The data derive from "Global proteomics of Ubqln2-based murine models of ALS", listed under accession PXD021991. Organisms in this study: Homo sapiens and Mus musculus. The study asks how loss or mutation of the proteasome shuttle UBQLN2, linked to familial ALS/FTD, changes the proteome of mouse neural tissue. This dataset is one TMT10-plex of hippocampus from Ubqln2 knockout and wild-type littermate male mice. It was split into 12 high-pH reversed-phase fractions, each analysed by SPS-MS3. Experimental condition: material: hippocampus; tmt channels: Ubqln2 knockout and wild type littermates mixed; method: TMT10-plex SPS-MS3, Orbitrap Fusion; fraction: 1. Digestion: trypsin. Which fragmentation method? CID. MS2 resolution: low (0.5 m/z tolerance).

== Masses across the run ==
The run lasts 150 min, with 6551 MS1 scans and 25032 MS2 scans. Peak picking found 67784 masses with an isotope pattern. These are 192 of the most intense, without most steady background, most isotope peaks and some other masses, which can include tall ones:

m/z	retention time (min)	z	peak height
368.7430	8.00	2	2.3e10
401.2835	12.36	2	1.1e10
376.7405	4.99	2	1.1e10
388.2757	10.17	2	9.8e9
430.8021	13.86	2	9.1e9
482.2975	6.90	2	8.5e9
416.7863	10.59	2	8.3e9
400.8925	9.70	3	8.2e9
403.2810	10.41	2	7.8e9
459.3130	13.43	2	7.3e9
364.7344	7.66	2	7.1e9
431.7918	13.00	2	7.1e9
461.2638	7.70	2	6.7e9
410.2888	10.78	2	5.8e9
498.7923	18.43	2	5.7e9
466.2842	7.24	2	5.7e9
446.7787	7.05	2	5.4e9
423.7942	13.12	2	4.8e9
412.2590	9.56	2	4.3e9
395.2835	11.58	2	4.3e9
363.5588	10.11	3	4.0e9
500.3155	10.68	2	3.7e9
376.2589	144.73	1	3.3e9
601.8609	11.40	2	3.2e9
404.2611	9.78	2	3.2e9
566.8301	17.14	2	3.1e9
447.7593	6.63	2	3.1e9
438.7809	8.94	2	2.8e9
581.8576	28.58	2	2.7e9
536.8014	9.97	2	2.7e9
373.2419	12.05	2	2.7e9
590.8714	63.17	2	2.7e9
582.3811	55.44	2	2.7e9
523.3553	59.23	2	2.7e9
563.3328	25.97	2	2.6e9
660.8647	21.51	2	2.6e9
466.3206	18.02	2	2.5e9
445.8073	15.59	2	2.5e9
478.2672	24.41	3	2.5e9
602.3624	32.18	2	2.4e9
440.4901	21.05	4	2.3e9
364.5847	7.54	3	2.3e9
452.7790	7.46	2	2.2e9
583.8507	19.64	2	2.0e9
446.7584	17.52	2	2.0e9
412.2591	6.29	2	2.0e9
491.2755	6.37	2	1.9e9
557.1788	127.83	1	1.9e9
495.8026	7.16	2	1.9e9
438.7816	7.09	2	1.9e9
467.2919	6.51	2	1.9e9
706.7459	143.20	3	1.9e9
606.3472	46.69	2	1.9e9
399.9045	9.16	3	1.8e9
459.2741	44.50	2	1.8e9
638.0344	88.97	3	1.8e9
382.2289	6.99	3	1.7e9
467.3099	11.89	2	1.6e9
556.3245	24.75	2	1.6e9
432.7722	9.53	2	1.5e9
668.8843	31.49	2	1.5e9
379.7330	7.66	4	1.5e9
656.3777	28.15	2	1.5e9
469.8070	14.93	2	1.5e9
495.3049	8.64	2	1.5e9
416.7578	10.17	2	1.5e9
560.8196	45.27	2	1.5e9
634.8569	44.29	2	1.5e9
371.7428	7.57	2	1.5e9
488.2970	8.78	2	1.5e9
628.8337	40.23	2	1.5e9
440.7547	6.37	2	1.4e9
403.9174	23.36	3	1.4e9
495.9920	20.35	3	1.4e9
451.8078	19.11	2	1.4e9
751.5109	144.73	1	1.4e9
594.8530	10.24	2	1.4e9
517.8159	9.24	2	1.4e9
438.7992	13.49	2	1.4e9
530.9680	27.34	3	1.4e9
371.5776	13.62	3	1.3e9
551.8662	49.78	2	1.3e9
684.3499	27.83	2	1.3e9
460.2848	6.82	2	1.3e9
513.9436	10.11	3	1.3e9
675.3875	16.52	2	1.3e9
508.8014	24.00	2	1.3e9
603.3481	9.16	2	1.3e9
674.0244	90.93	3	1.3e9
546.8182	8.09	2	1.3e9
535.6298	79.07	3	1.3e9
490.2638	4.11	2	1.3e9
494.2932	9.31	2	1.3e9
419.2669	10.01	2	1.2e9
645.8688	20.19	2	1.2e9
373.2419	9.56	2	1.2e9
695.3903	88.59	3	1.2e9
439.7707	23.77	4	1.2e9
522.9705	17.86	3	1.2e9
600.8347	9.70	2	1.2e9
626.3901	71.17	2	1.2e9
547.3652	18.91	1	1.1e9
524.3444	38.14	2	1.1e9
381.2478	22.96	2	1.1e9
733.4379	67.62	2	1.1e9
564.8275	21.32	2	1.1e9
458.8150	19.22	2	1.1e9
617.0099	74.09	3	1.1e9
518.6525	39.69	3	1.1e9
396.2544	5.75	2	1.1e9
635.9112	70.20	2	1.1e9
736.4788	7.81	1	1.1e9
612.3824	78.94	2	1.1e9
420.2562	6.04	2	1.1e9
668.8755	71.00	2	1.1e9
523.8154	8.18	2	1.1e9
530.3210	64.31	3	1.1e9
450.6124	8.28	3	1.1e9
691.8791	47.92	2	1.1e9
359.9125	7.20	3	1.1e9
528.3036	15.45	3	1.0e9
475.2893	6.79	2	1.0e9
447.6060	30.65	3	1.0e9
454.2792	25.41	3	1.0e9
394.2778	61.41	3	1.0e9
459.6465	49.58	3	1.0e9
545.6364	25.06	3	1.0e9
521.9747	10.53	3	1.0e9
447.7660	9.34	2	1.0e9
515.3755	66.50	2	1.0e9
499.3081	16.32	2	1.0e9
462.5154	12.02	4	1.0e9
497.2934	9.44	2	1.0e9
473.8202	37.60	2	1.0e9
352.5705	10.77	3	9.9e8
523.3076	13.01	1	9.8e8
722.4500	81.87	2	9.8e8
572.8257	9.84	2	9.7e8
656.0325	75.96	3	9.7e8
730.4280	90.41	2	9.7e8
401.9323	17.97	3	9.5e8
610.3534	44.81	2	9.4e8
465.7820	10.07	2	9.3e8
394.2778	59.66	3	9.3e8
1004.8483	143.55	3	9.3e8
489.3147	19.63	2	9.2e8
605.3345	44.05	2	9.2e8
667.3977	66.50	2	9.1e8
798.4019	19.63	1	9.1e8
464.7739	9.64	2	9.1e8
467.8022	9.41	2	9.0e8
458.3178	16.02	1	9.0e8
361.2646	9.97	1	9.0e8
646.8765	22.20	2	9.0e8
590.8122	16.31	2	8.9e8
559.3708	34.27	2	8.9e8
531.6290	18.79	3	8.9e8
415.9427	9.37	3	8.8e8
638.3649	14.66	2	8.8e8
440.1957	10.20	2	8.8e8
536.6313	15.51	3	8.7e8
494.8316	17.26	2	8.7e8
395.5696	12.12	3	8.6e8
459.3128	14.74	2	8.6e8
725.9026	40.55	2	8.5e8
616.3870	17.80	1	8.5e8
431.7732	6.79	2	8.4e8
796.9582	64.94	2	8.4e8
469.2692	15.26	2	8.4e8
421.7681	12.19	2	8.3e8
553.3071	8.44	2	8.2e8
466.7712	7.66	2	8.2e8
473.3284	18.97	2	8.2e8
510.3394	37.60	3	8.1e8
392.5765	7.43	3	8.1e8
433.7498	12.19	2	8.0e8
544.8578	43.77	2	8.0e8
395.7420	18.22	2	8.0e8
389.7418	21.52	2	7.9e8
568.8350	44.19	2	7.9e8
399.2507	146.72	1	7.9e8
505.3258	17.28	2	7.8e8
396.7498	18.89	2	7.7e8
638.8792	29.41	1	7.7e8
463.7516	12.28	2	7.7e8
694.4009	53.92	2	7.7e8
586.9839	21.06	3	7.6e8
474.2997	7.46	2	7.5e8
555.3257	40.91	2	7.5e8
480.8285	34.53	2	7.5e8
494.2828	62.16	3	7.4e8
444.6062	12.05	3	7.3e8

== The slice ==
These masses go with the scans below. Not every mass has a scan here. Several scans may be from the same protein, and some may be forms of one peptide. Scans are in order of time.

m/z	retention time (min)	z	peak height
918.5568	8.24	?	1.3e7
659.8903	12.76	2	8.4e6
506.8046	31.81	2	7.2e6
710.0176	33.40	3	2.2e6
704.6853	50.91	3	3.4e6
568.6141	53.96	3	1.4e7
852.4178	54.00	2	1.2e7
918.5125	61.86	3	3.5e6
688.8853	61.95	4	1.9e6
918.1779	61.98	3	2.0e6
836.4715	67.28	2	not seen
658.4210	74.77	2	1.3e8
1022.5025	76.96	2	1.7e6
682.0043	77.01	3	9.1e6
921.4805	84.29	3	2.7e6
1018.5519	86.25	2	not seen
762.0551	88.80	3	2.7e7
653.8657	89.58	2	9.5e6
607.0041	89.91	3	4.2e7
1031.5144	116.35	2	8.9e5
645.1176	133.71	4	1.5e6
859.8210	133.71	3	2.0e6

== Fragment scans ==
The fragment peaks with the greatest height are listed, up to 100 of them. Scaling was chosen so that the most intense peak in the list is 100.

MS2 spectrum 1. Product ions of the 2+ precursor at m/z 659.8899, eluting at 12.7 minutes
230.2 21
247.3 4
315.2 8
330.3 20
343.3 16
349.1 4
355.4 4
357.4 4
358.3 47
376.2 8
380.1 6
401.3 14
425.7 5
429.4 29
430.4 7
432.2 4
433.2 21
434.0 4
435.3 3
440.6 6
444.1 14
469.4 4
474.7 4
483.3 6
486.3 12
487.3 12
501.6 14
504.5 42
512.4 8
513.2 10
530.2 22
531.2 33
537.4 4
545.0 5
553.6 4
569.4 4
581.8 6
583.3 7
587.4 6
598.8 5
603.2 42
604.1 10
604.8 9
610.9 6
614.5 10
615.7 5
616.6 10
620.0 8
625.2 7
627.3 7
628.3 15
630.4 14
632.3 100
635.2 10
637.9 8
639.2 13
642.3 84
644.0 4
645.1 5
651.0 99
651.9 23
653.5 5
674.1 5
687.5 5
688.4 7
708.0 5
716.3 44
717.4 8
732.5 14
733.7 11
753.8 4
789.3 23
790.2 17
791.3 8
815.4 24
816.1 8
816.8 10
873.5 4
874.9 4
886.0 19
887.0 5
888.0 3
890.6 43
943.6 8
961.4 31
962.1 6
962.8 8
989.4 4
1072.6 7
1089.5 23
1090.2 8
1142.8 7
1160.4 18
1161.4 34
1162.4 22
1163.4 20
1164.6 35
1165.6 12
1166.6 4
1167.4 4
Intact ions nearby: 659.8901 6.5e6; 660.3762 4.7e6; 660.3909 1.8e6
Candidate peptides:
1. [TMT6plex]-QATGEVAGK[TMT6plex]: confident
From: Frmpd3 (Frmpd3, A0A3G0YW97)
Peak assignments: 330.3: a1, 358.3: b1 or y1-H2O, 376.2: y1, 401.3: a2, 433.2: y2, 486.3: y3-H2O, 504.5: y3, 513.2: b3-NH3, 530.2: b3, 587.4: b4, 603.2: y4, 604.1: y4 isotope, 651.0: p-H2O 2+, 716.3: b5, 717.4: b5 isotope, 732.5: y5, 789.3: y6, 815.4: b6, 890.6: y7, 961.4: y8

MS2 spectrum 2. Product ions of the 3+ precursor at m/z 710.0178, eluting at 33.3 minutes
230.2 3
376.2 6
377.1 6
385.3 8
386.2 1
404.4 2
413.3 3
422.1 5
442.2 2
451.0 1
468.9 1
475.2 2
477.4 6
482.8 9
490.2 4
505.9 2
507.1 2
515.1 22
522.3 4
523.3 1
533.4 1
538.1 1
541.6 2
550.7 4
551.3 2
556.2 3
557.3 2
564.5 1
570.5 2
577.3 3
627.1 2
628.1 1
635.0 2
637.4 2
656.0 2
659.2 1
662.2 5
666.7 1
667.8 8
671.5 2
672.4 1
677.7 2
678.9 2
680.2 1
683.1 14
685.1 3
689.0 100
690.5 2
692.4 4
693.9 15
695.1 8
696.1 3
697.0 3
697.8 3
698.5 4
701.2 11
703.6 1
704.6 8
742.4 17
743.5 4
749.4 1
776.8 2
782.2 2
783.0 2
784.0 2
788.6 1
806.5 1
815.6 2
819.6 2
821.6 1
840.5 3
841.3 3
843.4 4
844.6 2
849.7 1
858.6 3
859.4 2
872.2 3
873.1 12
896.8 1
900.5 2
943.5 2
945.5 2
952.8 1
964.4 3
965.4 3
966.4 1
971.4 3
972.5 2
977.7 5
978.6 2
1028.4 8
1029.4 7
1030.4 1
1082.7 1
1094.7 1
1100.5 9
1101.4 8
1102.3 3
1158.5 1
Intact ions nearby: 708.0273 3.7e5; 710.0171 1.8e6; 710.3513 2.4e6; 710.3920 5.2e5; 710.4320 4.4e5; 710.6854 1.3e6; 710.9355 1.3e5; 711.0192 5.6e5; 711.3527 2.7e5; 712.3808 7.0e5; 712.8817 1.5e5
Candidate peptides:
1. [TMT6plex]-VLNADTQEPM[Oxidation]M[Oxidation]DHPLR: confident
From: Amyloid-beta A4 precursor protein-binding family A member 1 (Apba1, B2RUJ5)
Peak assignments: 385.3: y3, 386.2: y3 isotope, 515.1: y8 2+, 522.3: y4, 523.3: y4 isotope, 550.7: b8 2+, 693.9: y11 2+, 742.4: b5, 743.5: b5 isotope, 843.4: b6, 844.6: b6 isotope, 971.4: b7, 972.5: b7 isotope, 1028.4: y8, 1100.5: b8, 1101.4: b8 isotope

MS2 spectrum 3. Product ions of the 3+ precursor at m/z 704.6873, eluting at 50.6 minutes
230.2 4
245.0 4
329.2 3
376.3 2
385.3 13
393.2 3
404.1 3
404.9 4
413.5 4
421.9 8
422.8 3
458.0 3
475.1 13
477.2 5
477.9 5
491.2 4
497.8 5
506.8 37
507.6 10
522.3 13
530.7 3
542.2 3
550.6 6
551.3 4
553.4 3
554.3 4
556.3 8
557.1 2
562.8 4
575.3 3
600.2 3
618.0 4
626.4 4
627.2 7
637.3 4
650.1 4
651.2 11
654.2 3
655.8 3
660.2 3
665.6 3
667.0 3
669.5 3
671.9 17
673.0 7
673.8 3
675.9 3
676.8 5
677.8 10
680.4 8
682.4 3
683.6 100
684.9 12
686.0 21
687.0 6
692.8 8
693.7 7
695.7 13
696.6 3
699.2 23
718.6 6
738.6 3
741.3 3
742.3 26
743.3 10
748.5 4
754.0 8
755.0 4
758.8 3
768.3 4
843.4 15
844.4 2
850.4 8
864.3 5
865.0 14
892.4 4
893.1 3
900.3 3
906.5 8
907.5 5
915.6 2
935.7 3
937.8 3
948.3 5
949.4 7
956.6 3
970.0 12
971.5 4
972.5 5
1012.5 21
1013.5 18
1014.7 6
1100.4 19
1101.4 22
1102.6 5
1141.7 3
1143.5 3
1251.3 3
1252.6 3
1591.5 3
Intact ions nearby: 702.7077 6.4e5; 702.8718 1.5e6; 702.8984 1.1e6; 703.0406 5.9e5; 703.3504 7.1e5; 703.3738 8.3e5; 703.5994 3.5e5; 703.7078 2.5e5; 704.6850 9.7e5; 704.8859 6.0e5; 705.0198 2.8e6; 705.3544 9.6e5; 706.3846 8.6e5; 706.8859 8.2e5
Compared with scan 2, the neutral mass is about 15.99 Da lighter. Shared peaks include that scan's b5, b6, b7, b8, y3 and y4. Moved by the same mass, divided by the ion's charge: that scan's y8 to 1012.5, y8 2+ to 506.8, y11 2+ to 686.0.
Candidate peptides:
1. [TMT6plex]-VLNADTQEPM[Oxidation]MDHPLR: probable
From: Amyloid-beta A4 precursor protein-binding family A member 1 (Apba1, B2RUJ5)
Peak assignments: 329.2: b1, 385.3: y3, 506.8: y8 2+, 522.3: y4, 556.3: b3, 557.1: b3 isotope, 637.3: y5, 686.0: y11 2+, 742.3: b5, 768.3: y6, 843.4: b6, 844.4: b6 isotope, 892.4: y15 2+, 971.5: b7, 1012.5: y8, 1013.5: y8 isotope, 1100.4: b8, 1252.6: y10-NH3

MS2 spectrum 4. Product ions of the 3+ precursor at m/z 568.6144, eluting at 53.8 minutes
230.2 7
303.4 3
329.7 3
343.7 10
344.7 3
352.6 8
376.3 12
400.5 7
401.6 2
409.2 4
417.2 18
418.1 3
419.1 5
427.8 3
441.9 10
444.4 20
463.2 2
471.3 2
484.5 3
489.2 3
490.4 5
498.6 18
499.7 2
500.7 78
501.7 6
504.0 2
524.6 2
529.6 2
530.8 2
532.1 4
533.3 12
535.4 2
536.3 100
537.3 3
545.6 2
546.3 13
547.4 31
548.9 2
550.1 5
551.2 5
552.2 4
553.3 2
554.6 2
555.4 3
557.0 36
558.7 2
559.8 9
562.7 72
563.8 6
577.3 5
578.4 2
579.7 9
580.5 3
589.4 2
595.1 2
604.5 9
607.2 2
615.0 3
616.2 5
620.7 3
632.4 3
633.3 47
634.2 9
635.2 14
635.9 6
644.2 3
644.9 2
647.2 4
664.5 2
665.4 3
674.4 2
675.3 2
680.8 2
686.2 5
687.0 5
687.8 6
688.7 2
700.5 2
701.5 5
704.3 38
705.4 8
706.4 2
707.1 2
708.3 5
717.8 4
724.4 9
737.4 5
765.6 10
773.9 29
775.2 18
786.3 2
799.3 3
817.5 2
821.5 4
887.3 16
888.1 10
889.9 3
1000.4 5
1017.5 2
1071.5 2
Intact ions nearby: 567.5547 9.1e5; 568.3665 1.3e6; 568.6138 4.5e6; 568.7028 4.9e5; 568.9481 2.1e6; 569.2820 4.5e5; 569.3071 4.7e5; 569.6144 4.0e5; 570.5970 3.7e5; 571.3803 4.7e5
Candidate peptides:
1. [TMT6plex]-M[Oxidation]FAEYLASENQR: confident
From: Coatomer subunit epsilon (Cope, O89079)
Peak assignments: 343.7: y6-H2O 2+, 409.2: y7 2+, 417.2: y3, 418.1: y3 isotope, 444.4: b5 2+, 500.7: b6 2+, 536.3: b7 2+, 546.3: y4, 562.7: p-H2O 3+, 579.7: b8 2+, 633.3: y5, 634.2: y5 isotope, 635.2: b9-H2O 2+, 704.3: y6, 705.4: y6 isotope, 724.4: b4, 765.6: b11 2+, 887.3: b5, 888.1: b5 isotope, 1000.4: b6, 1071.5: b7

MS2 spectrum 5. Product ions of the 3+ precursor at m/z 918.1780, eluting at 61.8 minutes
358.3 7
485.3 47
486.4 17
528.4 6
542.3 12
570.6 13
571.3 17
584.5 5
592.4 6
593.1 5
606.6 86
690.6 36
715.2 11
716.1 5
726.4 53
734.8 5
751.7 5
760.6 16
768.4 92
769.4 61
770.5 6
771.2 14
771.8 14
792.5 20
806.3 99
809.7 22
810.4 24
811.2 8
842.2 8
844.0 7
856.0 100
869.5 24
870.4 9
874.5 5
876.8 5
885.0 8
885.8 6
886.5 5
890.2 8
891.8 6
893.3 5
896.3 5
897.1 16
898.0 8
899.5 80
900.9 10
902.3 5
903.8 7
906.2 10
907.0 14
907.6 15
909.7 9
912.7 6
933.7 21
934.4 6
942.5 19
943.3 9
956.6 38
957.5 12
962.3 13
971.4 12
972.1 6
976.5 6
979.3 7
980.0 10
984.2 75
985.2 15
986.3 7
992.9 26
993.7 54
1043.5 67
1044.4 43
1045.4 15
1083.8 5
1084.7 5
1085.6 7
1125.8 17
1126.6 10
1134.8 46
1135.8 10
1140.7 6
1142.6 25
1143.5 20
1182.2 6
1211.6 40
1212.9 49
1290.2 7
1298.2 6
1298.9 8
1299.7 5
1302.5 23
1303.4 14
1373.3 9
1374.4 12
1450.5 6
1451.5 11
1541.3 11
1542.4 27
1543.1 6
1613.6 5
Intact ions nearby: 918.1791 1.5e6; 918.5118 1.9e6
Candidate peptides:
1. [TMT6plex]-QK[TMT6plex]PTGIGAPAAC[Carbamidomethyl]VSSTPSVPAAAR: confident
From: Symplekin (Sympk, Q80X82)
Peak assignments: 485.3: y5, 486.4: y5 isotope, 542.3: b6 2+, 606.6: b8 2+, 690.6: b10 2+, 726.4: b11 2+, 768.4: y8, 771.8: y16 2+, 806.3: b12 2+, 856.0: b13 2+, 869.5: y9, 870.4: y9 isotope, 899.5: b14 2+, 933.7: b15-H2O 2+, 942.5: b15 2+, 956.6: y10, 957.5: y10 isotope, 971.4: y21 2+, 984.2: b16-H2O 2+, 1043.5: y11, 1044.4: y11 isotope, 1125.8: b19-H2O 2+, 1134.8: b19 2+, 1140.7: b7, 1142.6: y12, 1143.5: y12 isotope

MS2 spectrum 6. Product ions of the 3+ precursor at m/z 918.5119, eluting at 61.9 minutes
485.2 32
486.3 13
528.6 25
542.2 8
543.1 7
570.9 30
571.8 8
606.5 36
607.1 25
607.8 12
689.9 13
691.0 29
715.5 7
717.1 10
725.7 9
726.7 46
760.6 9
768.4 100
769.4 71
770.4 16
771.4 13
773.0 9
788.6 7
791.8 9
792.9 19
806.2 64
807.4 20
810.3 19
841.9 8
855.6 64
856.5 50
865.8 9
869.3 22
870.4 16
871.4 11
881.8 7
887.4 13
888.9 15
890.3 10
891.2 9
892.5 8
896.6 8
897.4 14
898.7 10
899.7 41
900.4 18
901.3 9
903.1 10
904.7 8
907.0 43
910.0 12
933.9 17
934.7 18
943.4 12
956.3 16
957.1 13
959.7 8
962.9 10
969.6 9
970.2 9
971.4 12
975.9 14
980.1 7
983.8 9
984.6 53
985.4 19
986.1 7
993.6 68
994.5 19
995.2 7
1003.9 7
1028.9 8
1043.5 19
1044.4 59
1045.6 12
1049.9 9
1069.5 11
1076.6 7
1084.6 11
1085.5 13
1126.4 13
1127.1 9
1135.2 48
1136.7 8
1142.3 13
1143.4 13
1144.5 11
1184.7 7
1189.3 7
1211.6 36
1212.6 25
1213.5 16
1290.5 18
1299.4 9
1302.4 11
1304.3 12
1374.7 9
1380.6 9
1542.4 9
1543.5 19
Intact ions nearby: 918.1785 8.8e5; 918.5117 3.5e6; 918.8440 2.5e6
Candidate peptides:
1. [TMT6plex]-QK[TMT6plex]PTGIGAPAAC[Carbamidomethyl]VSSTPSVPAAAR with an M+1 precursor: unlikely
2. [TMT6plex]-Q[Deamidated]K[TMT6plex]PTGIGAPAAC[Carbamidomethyl]VSSTPSVPAAAR: unlikely
The 1 Da shift has two readings: isotope or deamidation.
From: Symplekin (Sympk, Q80X82), if the peptide is right
Peak assignments, assuming the first: 485.2: y5, 486.3: y5 isotope, 542.2: b6 2+, 570.9: b7 2+, 606.5: b8 2+, 715.5: b2, 768.4: y8, 806.2: b12 2+, 855.6: b13 2+, 869.3: y9, 956.3: y10, 1043.5: y11, 1085.5: b18 2+, 1211.6: b8, 1212.6: b8 isotope

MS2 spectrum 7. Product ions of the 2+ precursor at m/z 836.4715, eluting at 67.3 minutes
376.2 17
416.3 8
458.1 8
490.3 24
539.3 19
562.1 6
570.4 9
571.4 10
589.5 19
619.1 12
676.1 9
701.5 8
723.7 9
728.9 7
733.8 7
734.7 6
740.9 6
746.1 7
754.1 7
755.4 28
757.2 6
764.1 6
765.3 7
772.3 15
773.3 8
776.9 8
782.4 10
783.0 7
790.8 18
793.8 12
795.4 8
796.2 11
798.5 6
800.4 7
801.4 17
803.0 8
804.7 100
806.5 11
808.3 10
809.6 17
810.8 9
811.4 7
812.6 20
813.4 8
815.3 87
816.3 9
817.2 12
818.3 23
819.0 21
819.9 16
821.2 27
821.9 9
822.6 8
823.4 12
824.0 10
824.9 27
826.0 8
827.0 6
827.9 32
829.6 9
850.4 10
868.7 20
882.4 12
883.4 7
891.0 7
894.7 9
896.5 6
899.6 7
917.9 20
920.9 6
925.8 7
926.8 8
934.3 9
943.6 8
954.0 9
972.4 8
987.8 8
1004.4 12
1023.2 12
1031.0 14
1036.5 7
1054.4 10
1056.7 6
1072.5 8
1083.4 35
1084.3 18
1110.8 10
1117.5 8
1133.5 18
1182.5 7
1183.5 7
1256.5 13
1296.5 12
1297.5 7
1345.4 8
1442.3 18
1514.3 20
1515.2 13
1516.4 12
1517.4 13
Candidate peptides:
1. [TMT6plex]-PYVSQISEYK[TMT6plex]: confident
From: Frmpd3 (Frmpd3, A0A3G0YW97)
Peak assignments: 376.2: y1, 490.3: b2, 539.3: y2, 571.4: b3-H2O, 589.5: b3, 755.4: y4, 804.7: b5, 827.9: p-H2O 2+, 899.6: b6-H2O, 1004.4: b7, 1083.4: y7, 1084.3: y7 isotope, 1133.5: b8, 1296.5: b9, 1297.5: b9 isotope

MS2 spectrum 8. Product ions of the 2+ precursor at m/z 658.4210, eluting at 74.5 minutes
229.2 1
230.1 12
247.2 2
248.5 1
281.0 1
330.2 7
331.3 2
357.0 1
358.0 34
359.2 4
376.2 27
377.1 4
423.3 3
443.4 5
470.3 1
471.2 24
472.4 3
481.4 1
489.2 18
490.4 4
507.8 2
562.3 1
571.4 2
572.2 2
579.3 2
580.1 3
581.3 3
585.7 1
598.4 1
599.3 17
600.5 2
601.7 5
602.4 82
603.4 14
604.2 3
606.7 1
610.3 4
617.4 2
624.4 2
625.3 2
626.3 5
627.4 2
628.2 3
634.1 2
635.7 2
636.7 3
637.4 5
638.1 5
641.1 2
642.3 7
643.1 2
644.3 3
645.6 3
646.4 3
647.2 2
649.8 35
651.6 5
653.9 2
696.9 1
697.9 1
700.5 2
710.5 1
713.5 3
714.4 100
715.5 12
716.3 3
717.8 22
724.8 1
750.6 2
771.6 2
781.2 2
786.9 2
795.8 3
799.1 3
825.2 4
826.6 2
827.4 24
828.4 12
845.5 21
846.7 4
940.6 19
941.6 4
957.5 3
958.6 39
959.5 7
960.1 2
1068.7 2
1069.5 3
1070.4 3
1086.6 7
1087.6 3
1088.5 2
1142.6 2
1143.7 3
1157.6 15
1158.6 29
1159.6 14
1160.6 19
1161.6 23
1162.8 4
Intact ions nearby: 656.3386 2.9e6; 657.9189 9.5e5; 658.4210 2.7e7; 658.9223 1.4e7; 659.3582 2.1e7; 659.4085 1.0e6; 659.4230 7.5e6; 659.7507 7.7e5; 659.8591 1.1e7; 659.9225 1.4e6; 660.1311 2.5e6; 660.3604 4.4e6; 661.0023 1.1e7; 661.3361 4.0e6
Candidate peptides:
1. [TMT6plex]-QLQDILK[TMT6plex]: confident
From: Protein rogdi homolog (Rogdi, Q3TDK6)
Peak assignments: 330.2: a1, 358.0: b1, 376.2: y1, 377.1: y1 isotope, 423.3: y5 2+, 443.4: a2, 471.2: b2, 472.4: b2 isotope, 489.2: y2, 490.4: y2 isotope, 571.4: a3, 581.3: b3-H2O, 599.3: b3, 600.5: b3 isotope, 602.4: y3, 603.4: y3 isotope, 700.5: y4-NH3, 714.4: b4, 715.5: b4 isotope, 827.4: b5, 845.5: y5, 846.7: y5 isotope, 940.6: b6, 958.6: y6, 959.5: y6 isotope

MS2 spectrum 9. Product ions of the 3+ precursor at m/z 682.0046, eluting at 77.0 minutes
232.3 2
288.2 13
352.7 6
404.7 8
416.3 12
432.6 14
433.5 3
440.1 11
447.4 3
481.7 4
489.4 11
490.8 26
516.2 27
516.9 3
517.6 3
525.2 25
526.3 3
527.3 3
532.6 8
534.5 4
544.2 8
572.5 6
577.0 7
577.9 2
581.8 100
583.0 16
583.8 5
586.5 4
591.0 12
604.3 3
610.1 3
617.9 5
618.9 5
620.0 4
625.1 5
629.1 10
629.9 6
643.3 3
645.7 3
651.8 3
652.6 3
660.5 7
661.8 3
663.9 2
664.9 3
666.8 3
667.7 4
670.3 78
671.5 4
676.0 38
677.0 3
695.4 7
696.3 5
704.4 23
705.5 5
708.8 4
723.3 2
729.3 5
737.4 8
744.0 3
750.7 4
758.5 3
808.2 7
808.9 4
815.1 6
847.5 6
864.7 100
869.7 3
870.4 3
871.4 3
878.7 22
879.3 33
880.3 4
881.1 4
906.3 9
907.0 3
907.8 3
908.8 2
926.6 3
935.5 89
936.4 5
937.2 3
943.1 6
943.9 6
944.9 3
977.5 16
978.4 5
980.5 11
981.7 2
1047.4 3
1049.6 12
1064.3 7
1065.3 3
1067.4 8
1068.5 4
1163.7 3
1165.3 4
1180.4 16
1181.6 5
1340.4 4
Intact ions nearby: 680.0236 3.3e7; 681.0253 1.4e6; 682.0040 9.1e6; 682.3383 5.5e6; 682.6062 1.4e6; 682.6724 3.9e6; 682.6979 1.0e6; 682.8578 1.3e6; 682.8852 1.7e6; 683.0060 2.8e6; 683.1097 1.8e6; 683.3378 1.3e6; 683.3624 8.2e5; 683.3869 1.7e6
Candidate peptides:
1. [TMT6plex]-TGC[Carbamidomethyl]FIATSIC[Carbamidomethyl]C[Carbamidomethyl]QQLR: confident
From: Tyrosine-protein phosphatase non-receptor type 5 (Ptpn5, P54830)
Peak assignments: 288.2: y2, 416.3: y3, 432.6: y6 2+, 489.4: y7 2+, 490.8: b7 2+, 525.2: b8-H2O 2+, 527.3: y4-NH3, 581.8: b9-H2O 2+, 591.0: b9 2+, 695.4: b4, 704.4: y5, 705.5: y5 isotope, 879.3: b13 2+, 935.5: b14 2+, 977.5: y7, 978.4: y7 isotope, 980.5: b7, 981.7: b7 isotope, 1049.6: b8-H2O, 1067.4: b8, 1068.5: b8 isotope

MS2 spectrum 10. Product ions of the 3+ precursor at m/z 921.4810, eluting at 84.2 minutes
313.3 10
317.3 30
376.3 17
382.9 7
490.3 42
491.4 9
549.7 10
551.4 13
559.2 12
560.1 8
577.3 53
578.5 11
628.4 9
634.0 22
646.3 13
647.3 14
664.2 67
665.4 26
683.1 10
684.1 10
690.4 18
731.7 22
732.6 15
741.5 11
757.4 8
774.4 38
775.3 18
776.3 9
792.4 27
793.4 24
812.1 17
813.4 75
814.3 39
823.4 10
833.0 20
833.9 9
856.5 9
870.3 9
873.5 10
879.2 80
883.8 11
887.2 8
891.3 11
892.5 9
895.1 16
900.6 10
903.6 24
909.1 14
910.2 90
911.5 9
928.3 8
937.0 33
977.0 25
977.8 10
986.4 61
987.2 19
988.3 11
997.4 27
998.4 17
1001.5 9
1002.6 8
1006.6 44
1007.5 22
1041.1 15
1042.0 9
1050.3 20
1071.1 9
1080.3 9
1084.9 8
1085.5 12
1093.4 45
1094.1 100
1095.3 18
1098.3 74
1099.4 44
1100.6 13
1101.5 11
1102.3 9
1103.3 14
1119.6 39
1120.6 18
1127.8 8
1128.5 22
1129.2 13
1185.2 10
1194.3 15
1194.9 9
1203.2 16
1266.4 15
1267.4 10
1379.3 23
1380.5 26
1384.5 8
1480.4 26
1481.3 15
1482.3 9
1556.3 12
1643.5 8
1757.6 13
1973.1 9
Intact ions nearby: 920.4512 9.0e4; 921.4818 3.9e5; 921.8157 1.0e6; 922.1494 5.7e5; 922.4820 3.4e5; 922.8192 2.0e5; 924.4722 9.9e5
Candidate peptides:
1. [TMT6plex]-SPGPDEGQTPALTYIDVQSSNK[TMT6plex]: confident
From: Protein FAM135B (Fam135b, Q9DAI6)
Peak assignments: 317.3: b1, 376.3: y1, 490.3: y2, 491.4: y2 isotope, 559.2: y3-H2O, 577.3: y3, 578.5: y3 isotope, 634.0: b11 2+, 646.3: y4-H2O, 647.3: y4-NH3, 664.2: y4, 683.1: b5, 690.4: b12 2+, 774.4: y5-H2O, 775.3: y5-H2O isotope, 792.4: y5, 813.4: b14-H2O 2+, 833.0: y13 2+, 873.5: y6-H2O, 879.2: b15 2+, 883.8: y14 2+, 891.3: y6, 977.0: b17-H2O 2+, 986.4: b17 2+, 997.4: b8, 998.4: b8 isotope, 1006.6: y7, 1007.5: y7 isotope, 1050.3: b18 2+, 1093.4: b19 2+, 1098.3: y18 2+ or b9, 1119.6: y8, 1120.6: y8 isotope, 1185.2: b21-H2O 2+, 1194.3: b21 2+, 1266.4: b11, 1267.4: b11 isotope, 1643.5: b14

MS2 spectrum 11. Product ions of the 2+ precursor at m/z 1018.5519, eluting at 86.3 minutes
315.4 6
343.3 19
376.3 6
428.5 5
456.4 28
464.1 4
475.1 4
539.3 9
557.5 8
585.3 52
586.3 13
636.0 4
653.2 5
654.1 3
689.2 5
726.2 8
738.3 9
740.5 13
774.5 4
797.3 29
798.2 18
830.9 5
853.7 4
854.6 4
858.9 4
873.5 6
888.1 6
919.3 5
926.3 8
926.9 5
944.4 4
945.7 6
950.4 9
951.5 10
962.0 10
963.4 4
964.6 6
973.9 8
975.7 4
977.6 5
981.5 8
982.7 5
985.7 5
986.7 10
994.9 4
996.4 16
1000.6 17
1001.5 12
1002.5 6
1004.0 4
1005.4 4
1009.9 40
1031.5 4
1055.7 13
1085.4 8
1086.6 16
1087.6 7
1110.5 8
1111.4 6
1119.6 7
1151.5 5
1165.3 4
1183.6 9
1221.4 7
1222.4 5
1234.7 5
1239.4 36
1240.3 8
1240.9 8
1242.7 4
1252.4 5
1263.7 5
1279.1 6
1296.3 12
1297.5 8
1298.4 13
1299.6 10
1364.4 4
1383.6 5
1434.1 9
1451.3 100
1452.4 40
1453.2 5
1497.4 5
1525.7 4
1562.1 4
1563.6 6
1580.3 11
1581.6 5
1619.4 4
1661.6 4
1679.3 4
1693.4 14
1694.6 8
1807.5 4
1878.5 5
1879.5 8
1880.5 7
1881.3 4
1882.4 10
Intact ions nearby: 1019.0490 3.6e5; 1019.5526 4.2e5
Candidate peptides:
1. [TMT6plex]-LLEPDEEQLSNYK[TMT6plex]: confident
From: Junctophilin-3 (Jph3, Q9ET77)
Peak assignments: 343.3: b1, 376.3: y1, 456.4: b2, 539.3: y2, 585.3: b3, 586.3: b3 isotope, 653.2: y3, 726.2: y10 2+, 740.5: y4, 797.3: b5, 798.2: b5 isotope, 926.3: b6, 963.4: y6-H2O, 981.5: y6, 1110.5: y7, 1111.4: y7 isotope, 1183.6: b8, 1221.4: y8-H2O, 1239.4: y8, 1240.3: y8 isotope, 1296.3: b9, 1383.6: b10, 1451.3: y10, 1452.4: y10 isotope, 1563.6: y11-NH3, 1693.4: y12, 1694.6: y12 isotope

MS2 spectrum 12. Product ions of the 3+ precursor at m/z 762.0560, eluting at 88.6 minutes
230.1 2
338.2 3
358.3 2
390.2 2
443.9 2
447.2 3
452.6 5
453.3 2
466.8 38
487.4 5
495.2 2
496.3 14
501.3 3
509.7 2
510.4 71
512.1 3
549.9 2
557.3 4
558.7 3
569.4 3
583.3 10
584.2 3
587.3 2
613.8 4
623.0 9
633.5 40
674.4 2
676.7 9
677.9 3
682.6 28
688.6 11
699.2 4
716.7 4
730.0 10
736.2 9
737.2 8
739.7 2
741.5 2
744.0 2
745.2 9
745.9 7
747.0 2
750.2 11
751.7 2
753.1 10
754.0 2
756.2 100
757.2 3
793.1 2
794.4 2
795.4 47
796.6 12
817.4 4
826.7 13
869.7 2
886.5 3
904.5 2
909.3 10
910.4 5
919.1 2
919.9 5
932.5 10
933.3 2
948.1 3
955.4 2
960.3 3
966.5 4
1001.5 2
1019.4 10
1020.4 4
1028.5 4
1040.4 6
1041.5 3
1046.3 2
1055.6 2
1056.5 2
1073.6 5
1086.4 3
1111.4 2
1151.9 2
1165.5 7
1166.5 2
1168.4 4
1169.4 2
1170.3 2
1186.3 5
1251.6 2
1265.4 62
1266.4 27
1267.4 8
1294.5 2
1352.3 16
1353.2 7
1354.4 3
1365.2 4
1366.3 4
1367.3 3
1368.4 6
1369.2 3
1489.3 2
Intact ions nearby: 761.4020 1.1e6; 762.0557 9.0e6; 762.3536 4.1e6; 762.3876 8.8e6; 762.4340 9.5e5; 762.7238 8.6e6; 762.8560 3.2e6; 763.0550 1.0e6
Candidate peptides:
1. [TMT6plex]-PAGGAVLHSPGAMFEWGSQR: confident
From: Protein rogdi homolog (Rogdi, Q3TDK6)
Peak assignments: 390.2: y3, 447.2: y4, 466.8: b8 2+, 510.4: b9 2+, 512.1: b4, 558.7: b10 2+, 583.3: b5, 584.2: b5 isotope, 587.3: b11 2+, 623.0: b12 2+, 633.5: y11 2+ or y5, 676.7: y12 2+, 688.6: b13 2+, 736.2: y13-H2O 2+, 745.2: y13 2+ or y6-NH3, 753.1: b14-H2O 2+, 756.2: p-H2O 3+, 795.4: b7, 796.6: b7 isotope, 826.7: b15 2+, 909.3: y7, 910.4: y7 isotope, 932.5: b8, 933.3: b8 isotope, 948.1: b17 2+, 1001.5: b9-H2O, 1019.4: b9, 1020.4: b9 isotope, 1040.4: y8, 1041.5: y8 isotope, 1055.6: b19 2+, 1111.4: y9, 1168.4: y10, 1169.4: y10 isotope, 1265.4: y11, 1266.4: y11 isotope, 1352.3: y12, 1353.2: y12 isotope

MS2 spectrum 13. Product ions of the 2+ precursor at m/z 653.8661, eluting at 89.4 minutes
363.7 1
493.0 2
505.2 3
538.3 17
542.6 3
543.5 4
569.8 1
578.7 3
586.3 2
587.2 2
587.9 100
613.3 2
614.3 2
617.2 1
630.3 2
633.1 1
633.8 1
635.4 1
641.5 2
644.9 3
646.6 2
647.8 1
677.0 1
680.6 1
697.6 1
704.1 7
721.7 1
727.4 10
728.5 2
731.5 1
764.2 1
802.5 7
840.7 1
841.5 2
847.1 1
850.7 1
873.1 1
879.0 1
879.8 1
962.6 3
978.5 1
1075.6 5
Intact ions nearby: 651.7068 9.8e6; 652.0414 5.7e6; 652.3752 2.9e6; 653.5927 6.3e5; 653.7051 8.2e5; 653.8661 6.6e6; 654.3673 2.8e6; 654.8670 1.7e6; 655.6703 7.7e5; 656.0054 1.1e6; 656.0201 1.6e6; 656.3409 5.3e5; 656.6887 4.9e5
Candidate peptides:
1. [TMT6plex]-VTSLTAC[Carbamidomethyl]LVN: probable
From: Thy-1 membrane glycoprotein (Thy1, P01831)
Peak assignments: 505.2: y4, 630.3: b4, 644.9: p-H2O 2+, 802.5: b6, 962.6: b7, 1075.6: b8

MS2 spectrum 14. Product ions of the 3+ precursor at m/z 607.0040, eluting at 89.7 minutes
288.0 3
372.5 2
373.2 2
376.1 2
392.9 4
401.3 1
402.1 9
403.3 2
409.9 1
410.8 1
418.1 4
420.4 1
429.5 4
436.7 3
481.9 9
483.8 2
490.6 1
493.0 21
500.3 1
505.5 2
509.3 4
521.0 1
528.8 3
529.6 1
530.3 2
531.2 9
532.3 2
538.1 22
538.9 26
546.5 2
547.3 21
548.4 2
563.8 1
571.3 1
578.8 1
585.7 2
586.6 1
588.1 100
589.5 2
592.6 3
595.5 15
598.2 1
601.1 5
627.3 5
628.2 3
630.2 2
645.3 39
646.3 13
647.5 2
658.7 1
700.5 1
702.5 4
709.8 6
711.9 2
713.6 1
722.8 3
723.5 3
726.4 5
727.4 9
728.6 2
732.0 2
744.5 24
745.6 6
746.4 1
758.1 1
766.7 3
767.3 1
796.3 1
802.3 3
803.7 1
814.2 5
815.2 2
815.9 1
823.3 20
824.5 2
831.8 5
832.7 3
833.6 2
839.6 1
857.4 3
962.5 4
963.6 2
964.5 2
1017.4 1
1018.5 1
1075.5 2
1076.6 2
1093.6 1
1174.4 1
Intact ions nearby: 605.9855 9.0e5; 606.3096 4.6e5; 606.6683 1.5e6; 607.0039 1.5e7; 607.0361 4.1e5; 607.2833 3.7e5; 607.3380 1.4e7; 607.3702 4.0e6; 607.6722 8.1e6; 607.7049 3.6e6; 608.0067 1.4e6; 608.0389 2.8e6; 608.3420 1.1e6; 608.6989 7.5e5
Compared with scan 13, this peptide measures about 512.27 Da heavier. The peaks in common include scan 13's b4, b6, b7 and b8.
Candidate peptides:
1. [TMT6plex]-VTSLTAC[Carbamidomethyl]LVNQN[Deamidated]LR: possible
2. [TMT6plex]-VTSLTAC[Carbamidomethyl]LVNQ[Deamidated]NLR: unlikely
3. [TMT6plex]-VTSLTAC[Carbamidomethyl]LVN[Deamidated]QNLR: unlikely
The fragments leave the site open.
From: Thy-1 membrane glycoprotein (Thy1, P01831)
Peak assignments, assuming the first: 402.1: a2 or b6 2+, 429.5: y7 2+, 481.9: b7 2+, 509.3: y8 2+, 531.2: y4, 532.3: y4 isotope, 538.1: b8 2+, 588.1: b9 2+, 595.5: y10 2+, 601.1: p-H2O 3+, 627.3: y5-H2O, 630.2: b4, 645.3: y5, 646.3: y5 isotope, 726.4: y6-H2O, 727.4: y6-NH3, 744.5: y6, 745.6: y6 isotope, 802.3: b6, 823.3: b13 2+, 857.4: y7, 962.5: b7, 963.6: b7 isotope, 1075.5: b8

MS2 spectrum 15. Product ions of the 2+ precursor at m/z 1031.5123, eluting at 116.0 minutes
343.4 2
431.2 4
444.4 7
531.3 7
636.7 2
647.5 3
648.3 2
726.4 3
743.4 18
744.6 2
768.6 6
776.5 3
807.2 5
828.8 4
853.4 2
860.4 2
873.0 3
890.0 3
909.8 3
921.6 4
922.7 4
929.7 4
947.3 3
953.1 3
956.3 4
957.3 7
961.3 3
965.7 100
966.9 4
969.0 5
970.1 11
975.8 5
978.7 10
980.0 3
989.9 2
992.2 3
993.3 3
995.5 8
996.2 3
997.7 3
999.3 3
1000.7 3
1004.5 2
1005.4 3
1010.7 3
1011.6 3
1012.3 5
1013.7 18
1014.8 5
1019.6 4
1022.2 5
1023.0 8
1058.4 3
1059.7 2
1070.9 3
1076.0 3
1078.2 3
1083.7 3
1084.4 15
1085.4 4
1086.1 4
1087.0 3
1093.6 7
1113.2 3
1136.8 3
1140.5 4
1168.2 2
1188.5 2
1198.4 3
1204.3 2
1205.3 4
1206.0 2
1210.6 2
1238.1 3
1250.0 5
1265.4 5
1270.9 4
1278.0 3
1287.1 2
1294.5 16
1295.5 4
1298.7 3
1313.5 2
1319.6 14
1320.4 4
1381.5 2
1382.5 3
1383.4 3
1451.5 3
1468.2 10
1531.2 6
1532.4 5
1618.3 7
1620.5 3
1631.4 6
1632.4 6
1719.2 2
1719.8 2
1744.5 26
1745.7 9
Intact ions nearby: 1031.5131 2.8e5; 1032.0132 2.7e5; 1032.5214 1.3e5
Candidate peptides:
1. [TMT6plex]-LTSPDPEDPLSSYINAN: confident
From: Tyrosine-protein phosphatase non-receptor type 5 (Ptpn5, P54830)
Peak assignments: 343.4: b1, 431.2: y4, 444.4: b2, 531.3: b3, 743.4: b5, 961.3: y9-NH3, 978.7: y9, 1084.4: b8, 1085.4: b8 isotope, 1093.6: y10, 1294.5: b10, 1295.5: b10 isotope, 1319.6: y12, 1320.4: y12 isotope, 1381.5: b11, 1744.5: b14, 1745.7: b14 isotope

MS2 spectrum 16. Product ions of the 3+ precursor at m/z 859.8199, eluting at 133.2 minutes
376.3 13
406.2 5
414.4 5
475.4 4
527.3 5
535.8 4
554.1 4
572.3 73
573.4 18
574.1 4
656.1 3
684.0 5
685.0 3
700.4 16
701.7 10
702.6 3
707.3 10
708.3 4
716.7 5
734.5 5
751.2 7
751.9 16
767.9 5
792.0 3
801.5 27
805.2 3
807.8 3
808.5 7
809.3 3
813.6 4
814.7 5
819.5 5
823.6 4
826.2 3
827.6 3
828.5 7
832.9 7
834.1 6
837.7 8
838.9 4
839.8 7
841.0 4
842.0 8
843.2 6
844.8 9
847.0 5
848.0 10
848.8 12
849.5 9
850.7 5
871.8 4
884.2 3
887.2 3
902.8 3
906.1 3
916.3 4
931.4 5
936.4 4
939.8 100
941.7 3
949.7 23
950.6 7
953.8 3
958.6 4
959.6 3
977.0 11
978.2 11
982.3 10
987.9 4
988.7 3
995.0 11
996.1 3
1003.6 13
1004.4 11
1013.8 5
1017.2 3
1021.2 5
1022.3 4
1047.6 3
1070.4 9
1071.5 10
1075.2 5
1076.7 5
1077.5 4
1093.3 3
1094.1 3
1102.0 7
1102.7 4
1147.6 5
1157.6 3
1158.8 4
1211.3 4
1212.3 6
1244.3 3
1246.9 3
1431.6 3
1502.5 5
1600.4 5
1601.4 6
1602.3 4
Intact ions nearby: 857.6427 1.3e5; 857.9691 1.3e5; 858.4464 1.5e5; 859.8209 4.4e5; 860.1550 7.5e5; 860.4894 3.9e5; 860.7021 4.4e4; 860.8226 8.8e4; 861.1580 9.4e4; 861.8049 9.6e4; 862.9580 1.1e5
Candidate peptides:
1. [TMT6plex]-AIIQSGSALSSWAVNYQPVK[TMT6plex]: confident
From: Neuroligin-3 (Nlgn3, Q8BYM5)
Peak assignments: 376.3: y1, 414.4: b2, 475.4: y2, 527.3: b3, 572.3: y3, 573.4: y3 isotope, 700.4: y4, 707.3: b12-H2O 2+ or b12-NH3 2+, 751.9: b13 2+, 848.8: b15-H2O 2+, 939.8: b16 2+, 995.0: b17-H2O 2+ or b17-NH3 2+, 1003.6: b17 2+, 1070.4: b9, 1076.7: y7, 1077.5: y7 isotope, 1147.6: y8, 1157.6: b10

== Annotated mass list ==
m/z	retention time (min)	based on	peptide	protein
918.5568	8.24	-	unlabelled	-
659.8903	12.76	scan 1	[TMT6plex]-QATGEVAGK[TMT6plex]	Frmpd3
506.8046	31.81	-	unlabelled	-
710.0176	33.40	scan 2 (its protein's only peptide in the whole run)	[TMT6plex]-VLNADTQEPM[Oxidation]M[Oxidation]DHPLR	Apba1 (rests on one peptide)
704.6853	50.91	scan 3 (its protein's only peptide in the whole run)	[TMT6plex]-VLNADTQEPM[Oxidation]MDHPLR	Apba1 (rests on one peptide)
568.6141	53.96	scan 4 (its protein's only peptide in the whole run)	[TMT6plex]-M[Oxidation]FAEYLASENQR	Cope (rests on one peptide)
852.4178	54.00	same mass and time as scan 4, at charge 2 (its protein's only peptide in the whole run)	[TMT6plex]-M[Oxidation]FAEYLASENQR	Cope (rests on one peptide)
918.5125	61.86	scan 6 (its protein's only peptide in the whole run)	[TMT6plex]-QK[TMT6plex]PTGIGAPAAC[Carbamidomethyl]VSSTPSVPAAAR with an M+1 precursor (only a guess)	Sympk, if the peptide is right (rests on one peptide)
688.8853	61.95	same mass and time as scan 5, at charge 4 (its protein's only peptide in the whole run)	[TMT6plex]-QK[TMT6plex]PTGIGAPAAC[Carbamidomethyl]VSSTPSVPAAAR	Sympk (rests on one peptide)
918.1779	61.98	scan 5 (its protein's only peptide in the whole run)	[TMT6plex]-QK[TMT6plex]PTGIGAPAAC[Carbamidomethyl]VSSTPSVPAAAR	Sympk (rests on one peptide)
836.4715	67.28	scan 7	[TMT6plex]-PYVSQISEYK[TMT6plex]	Frmpd3
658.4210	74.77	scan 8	[TMT6plex]-QLQDILK[TMT6plex]	Rogdi
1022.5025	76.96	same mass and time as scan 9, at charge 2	[TMT6plex]-TGC[Carbamidomethyl]FIATSIC[Carbamidomethyl]C[Carbamidomethyl]QQLR	Ptpn5
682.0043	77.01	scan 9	[TMT6plex]-TGC[Carbamidomethyl]FIATSIC[Carbamidomethyl]C[Carbamidomethyl]QQLR	Ptpn5
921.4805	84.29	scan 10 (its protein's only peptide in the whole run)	[TMT6plex]-SPGPDEGQTPALTYIDVQSSNK[TMT6plex]	Fam135b (rests on one peptide)
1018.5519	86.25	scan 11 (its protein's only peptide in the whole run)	[TMT6plex]-LLEPDEEQLSNYK[TMT6plex]	Jph3 (rests on one peptide)
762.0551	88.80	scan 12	[TMT6plex]-PAGGAVLHSPGAMFEWGSQR	Rogdi
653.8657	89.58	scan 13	[TMT6plex]-VTSLTAC[Carbamidomethyl]LVN	Thy1
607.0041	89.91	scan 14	[TMT6plex]-VTSLTAC[Carbamidomethyl]LVNQN[Deamidated]LR (site uncertain)	Thy1
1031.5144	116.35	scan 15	[TMT6plex]-LTSPDPEDPLSSYINAN	Ptpn5
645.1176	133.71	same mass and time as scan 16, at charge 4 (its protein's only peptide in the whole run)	[TMT6plex]-AIIQSGSALSSWAVNYQPVK[TMT6plex]	Nlgn3 (rests on one peptide)
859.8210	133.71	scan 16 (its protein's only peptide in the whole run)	[TMT6plex]-AIIQSGSALSSWAVNYQPVK[TMT6plex]	Nlgn3 (rests on one peptide)

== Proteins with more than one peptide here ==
- Scans 1 and 7: 2 peptides of Frmpd3 (Frmpd3, A0A3G0YW97). These scans cover residues 1086-1094 and 1626-1635 of its 1777 residues.
- Scans 8 and 12: 2 peptides of Protein rogdi homolog (Rogdi, Q3TDK6). These scans cover residues 33-39 and 219-238 of its 287 residues.
- Scans 9 and 15: 2 peptides of Tyrosine-protein phosphatase non-receptor type 5 (Ptpn5, P54830). These scans cover residues 317-333 and 479-493 of its 541 residues.
- Scans 13 and 14: 2 peptides of Thy-1 membrane glycoprotein (Thy1, P01831). These scans cover residues 22-35 of its 162 residues.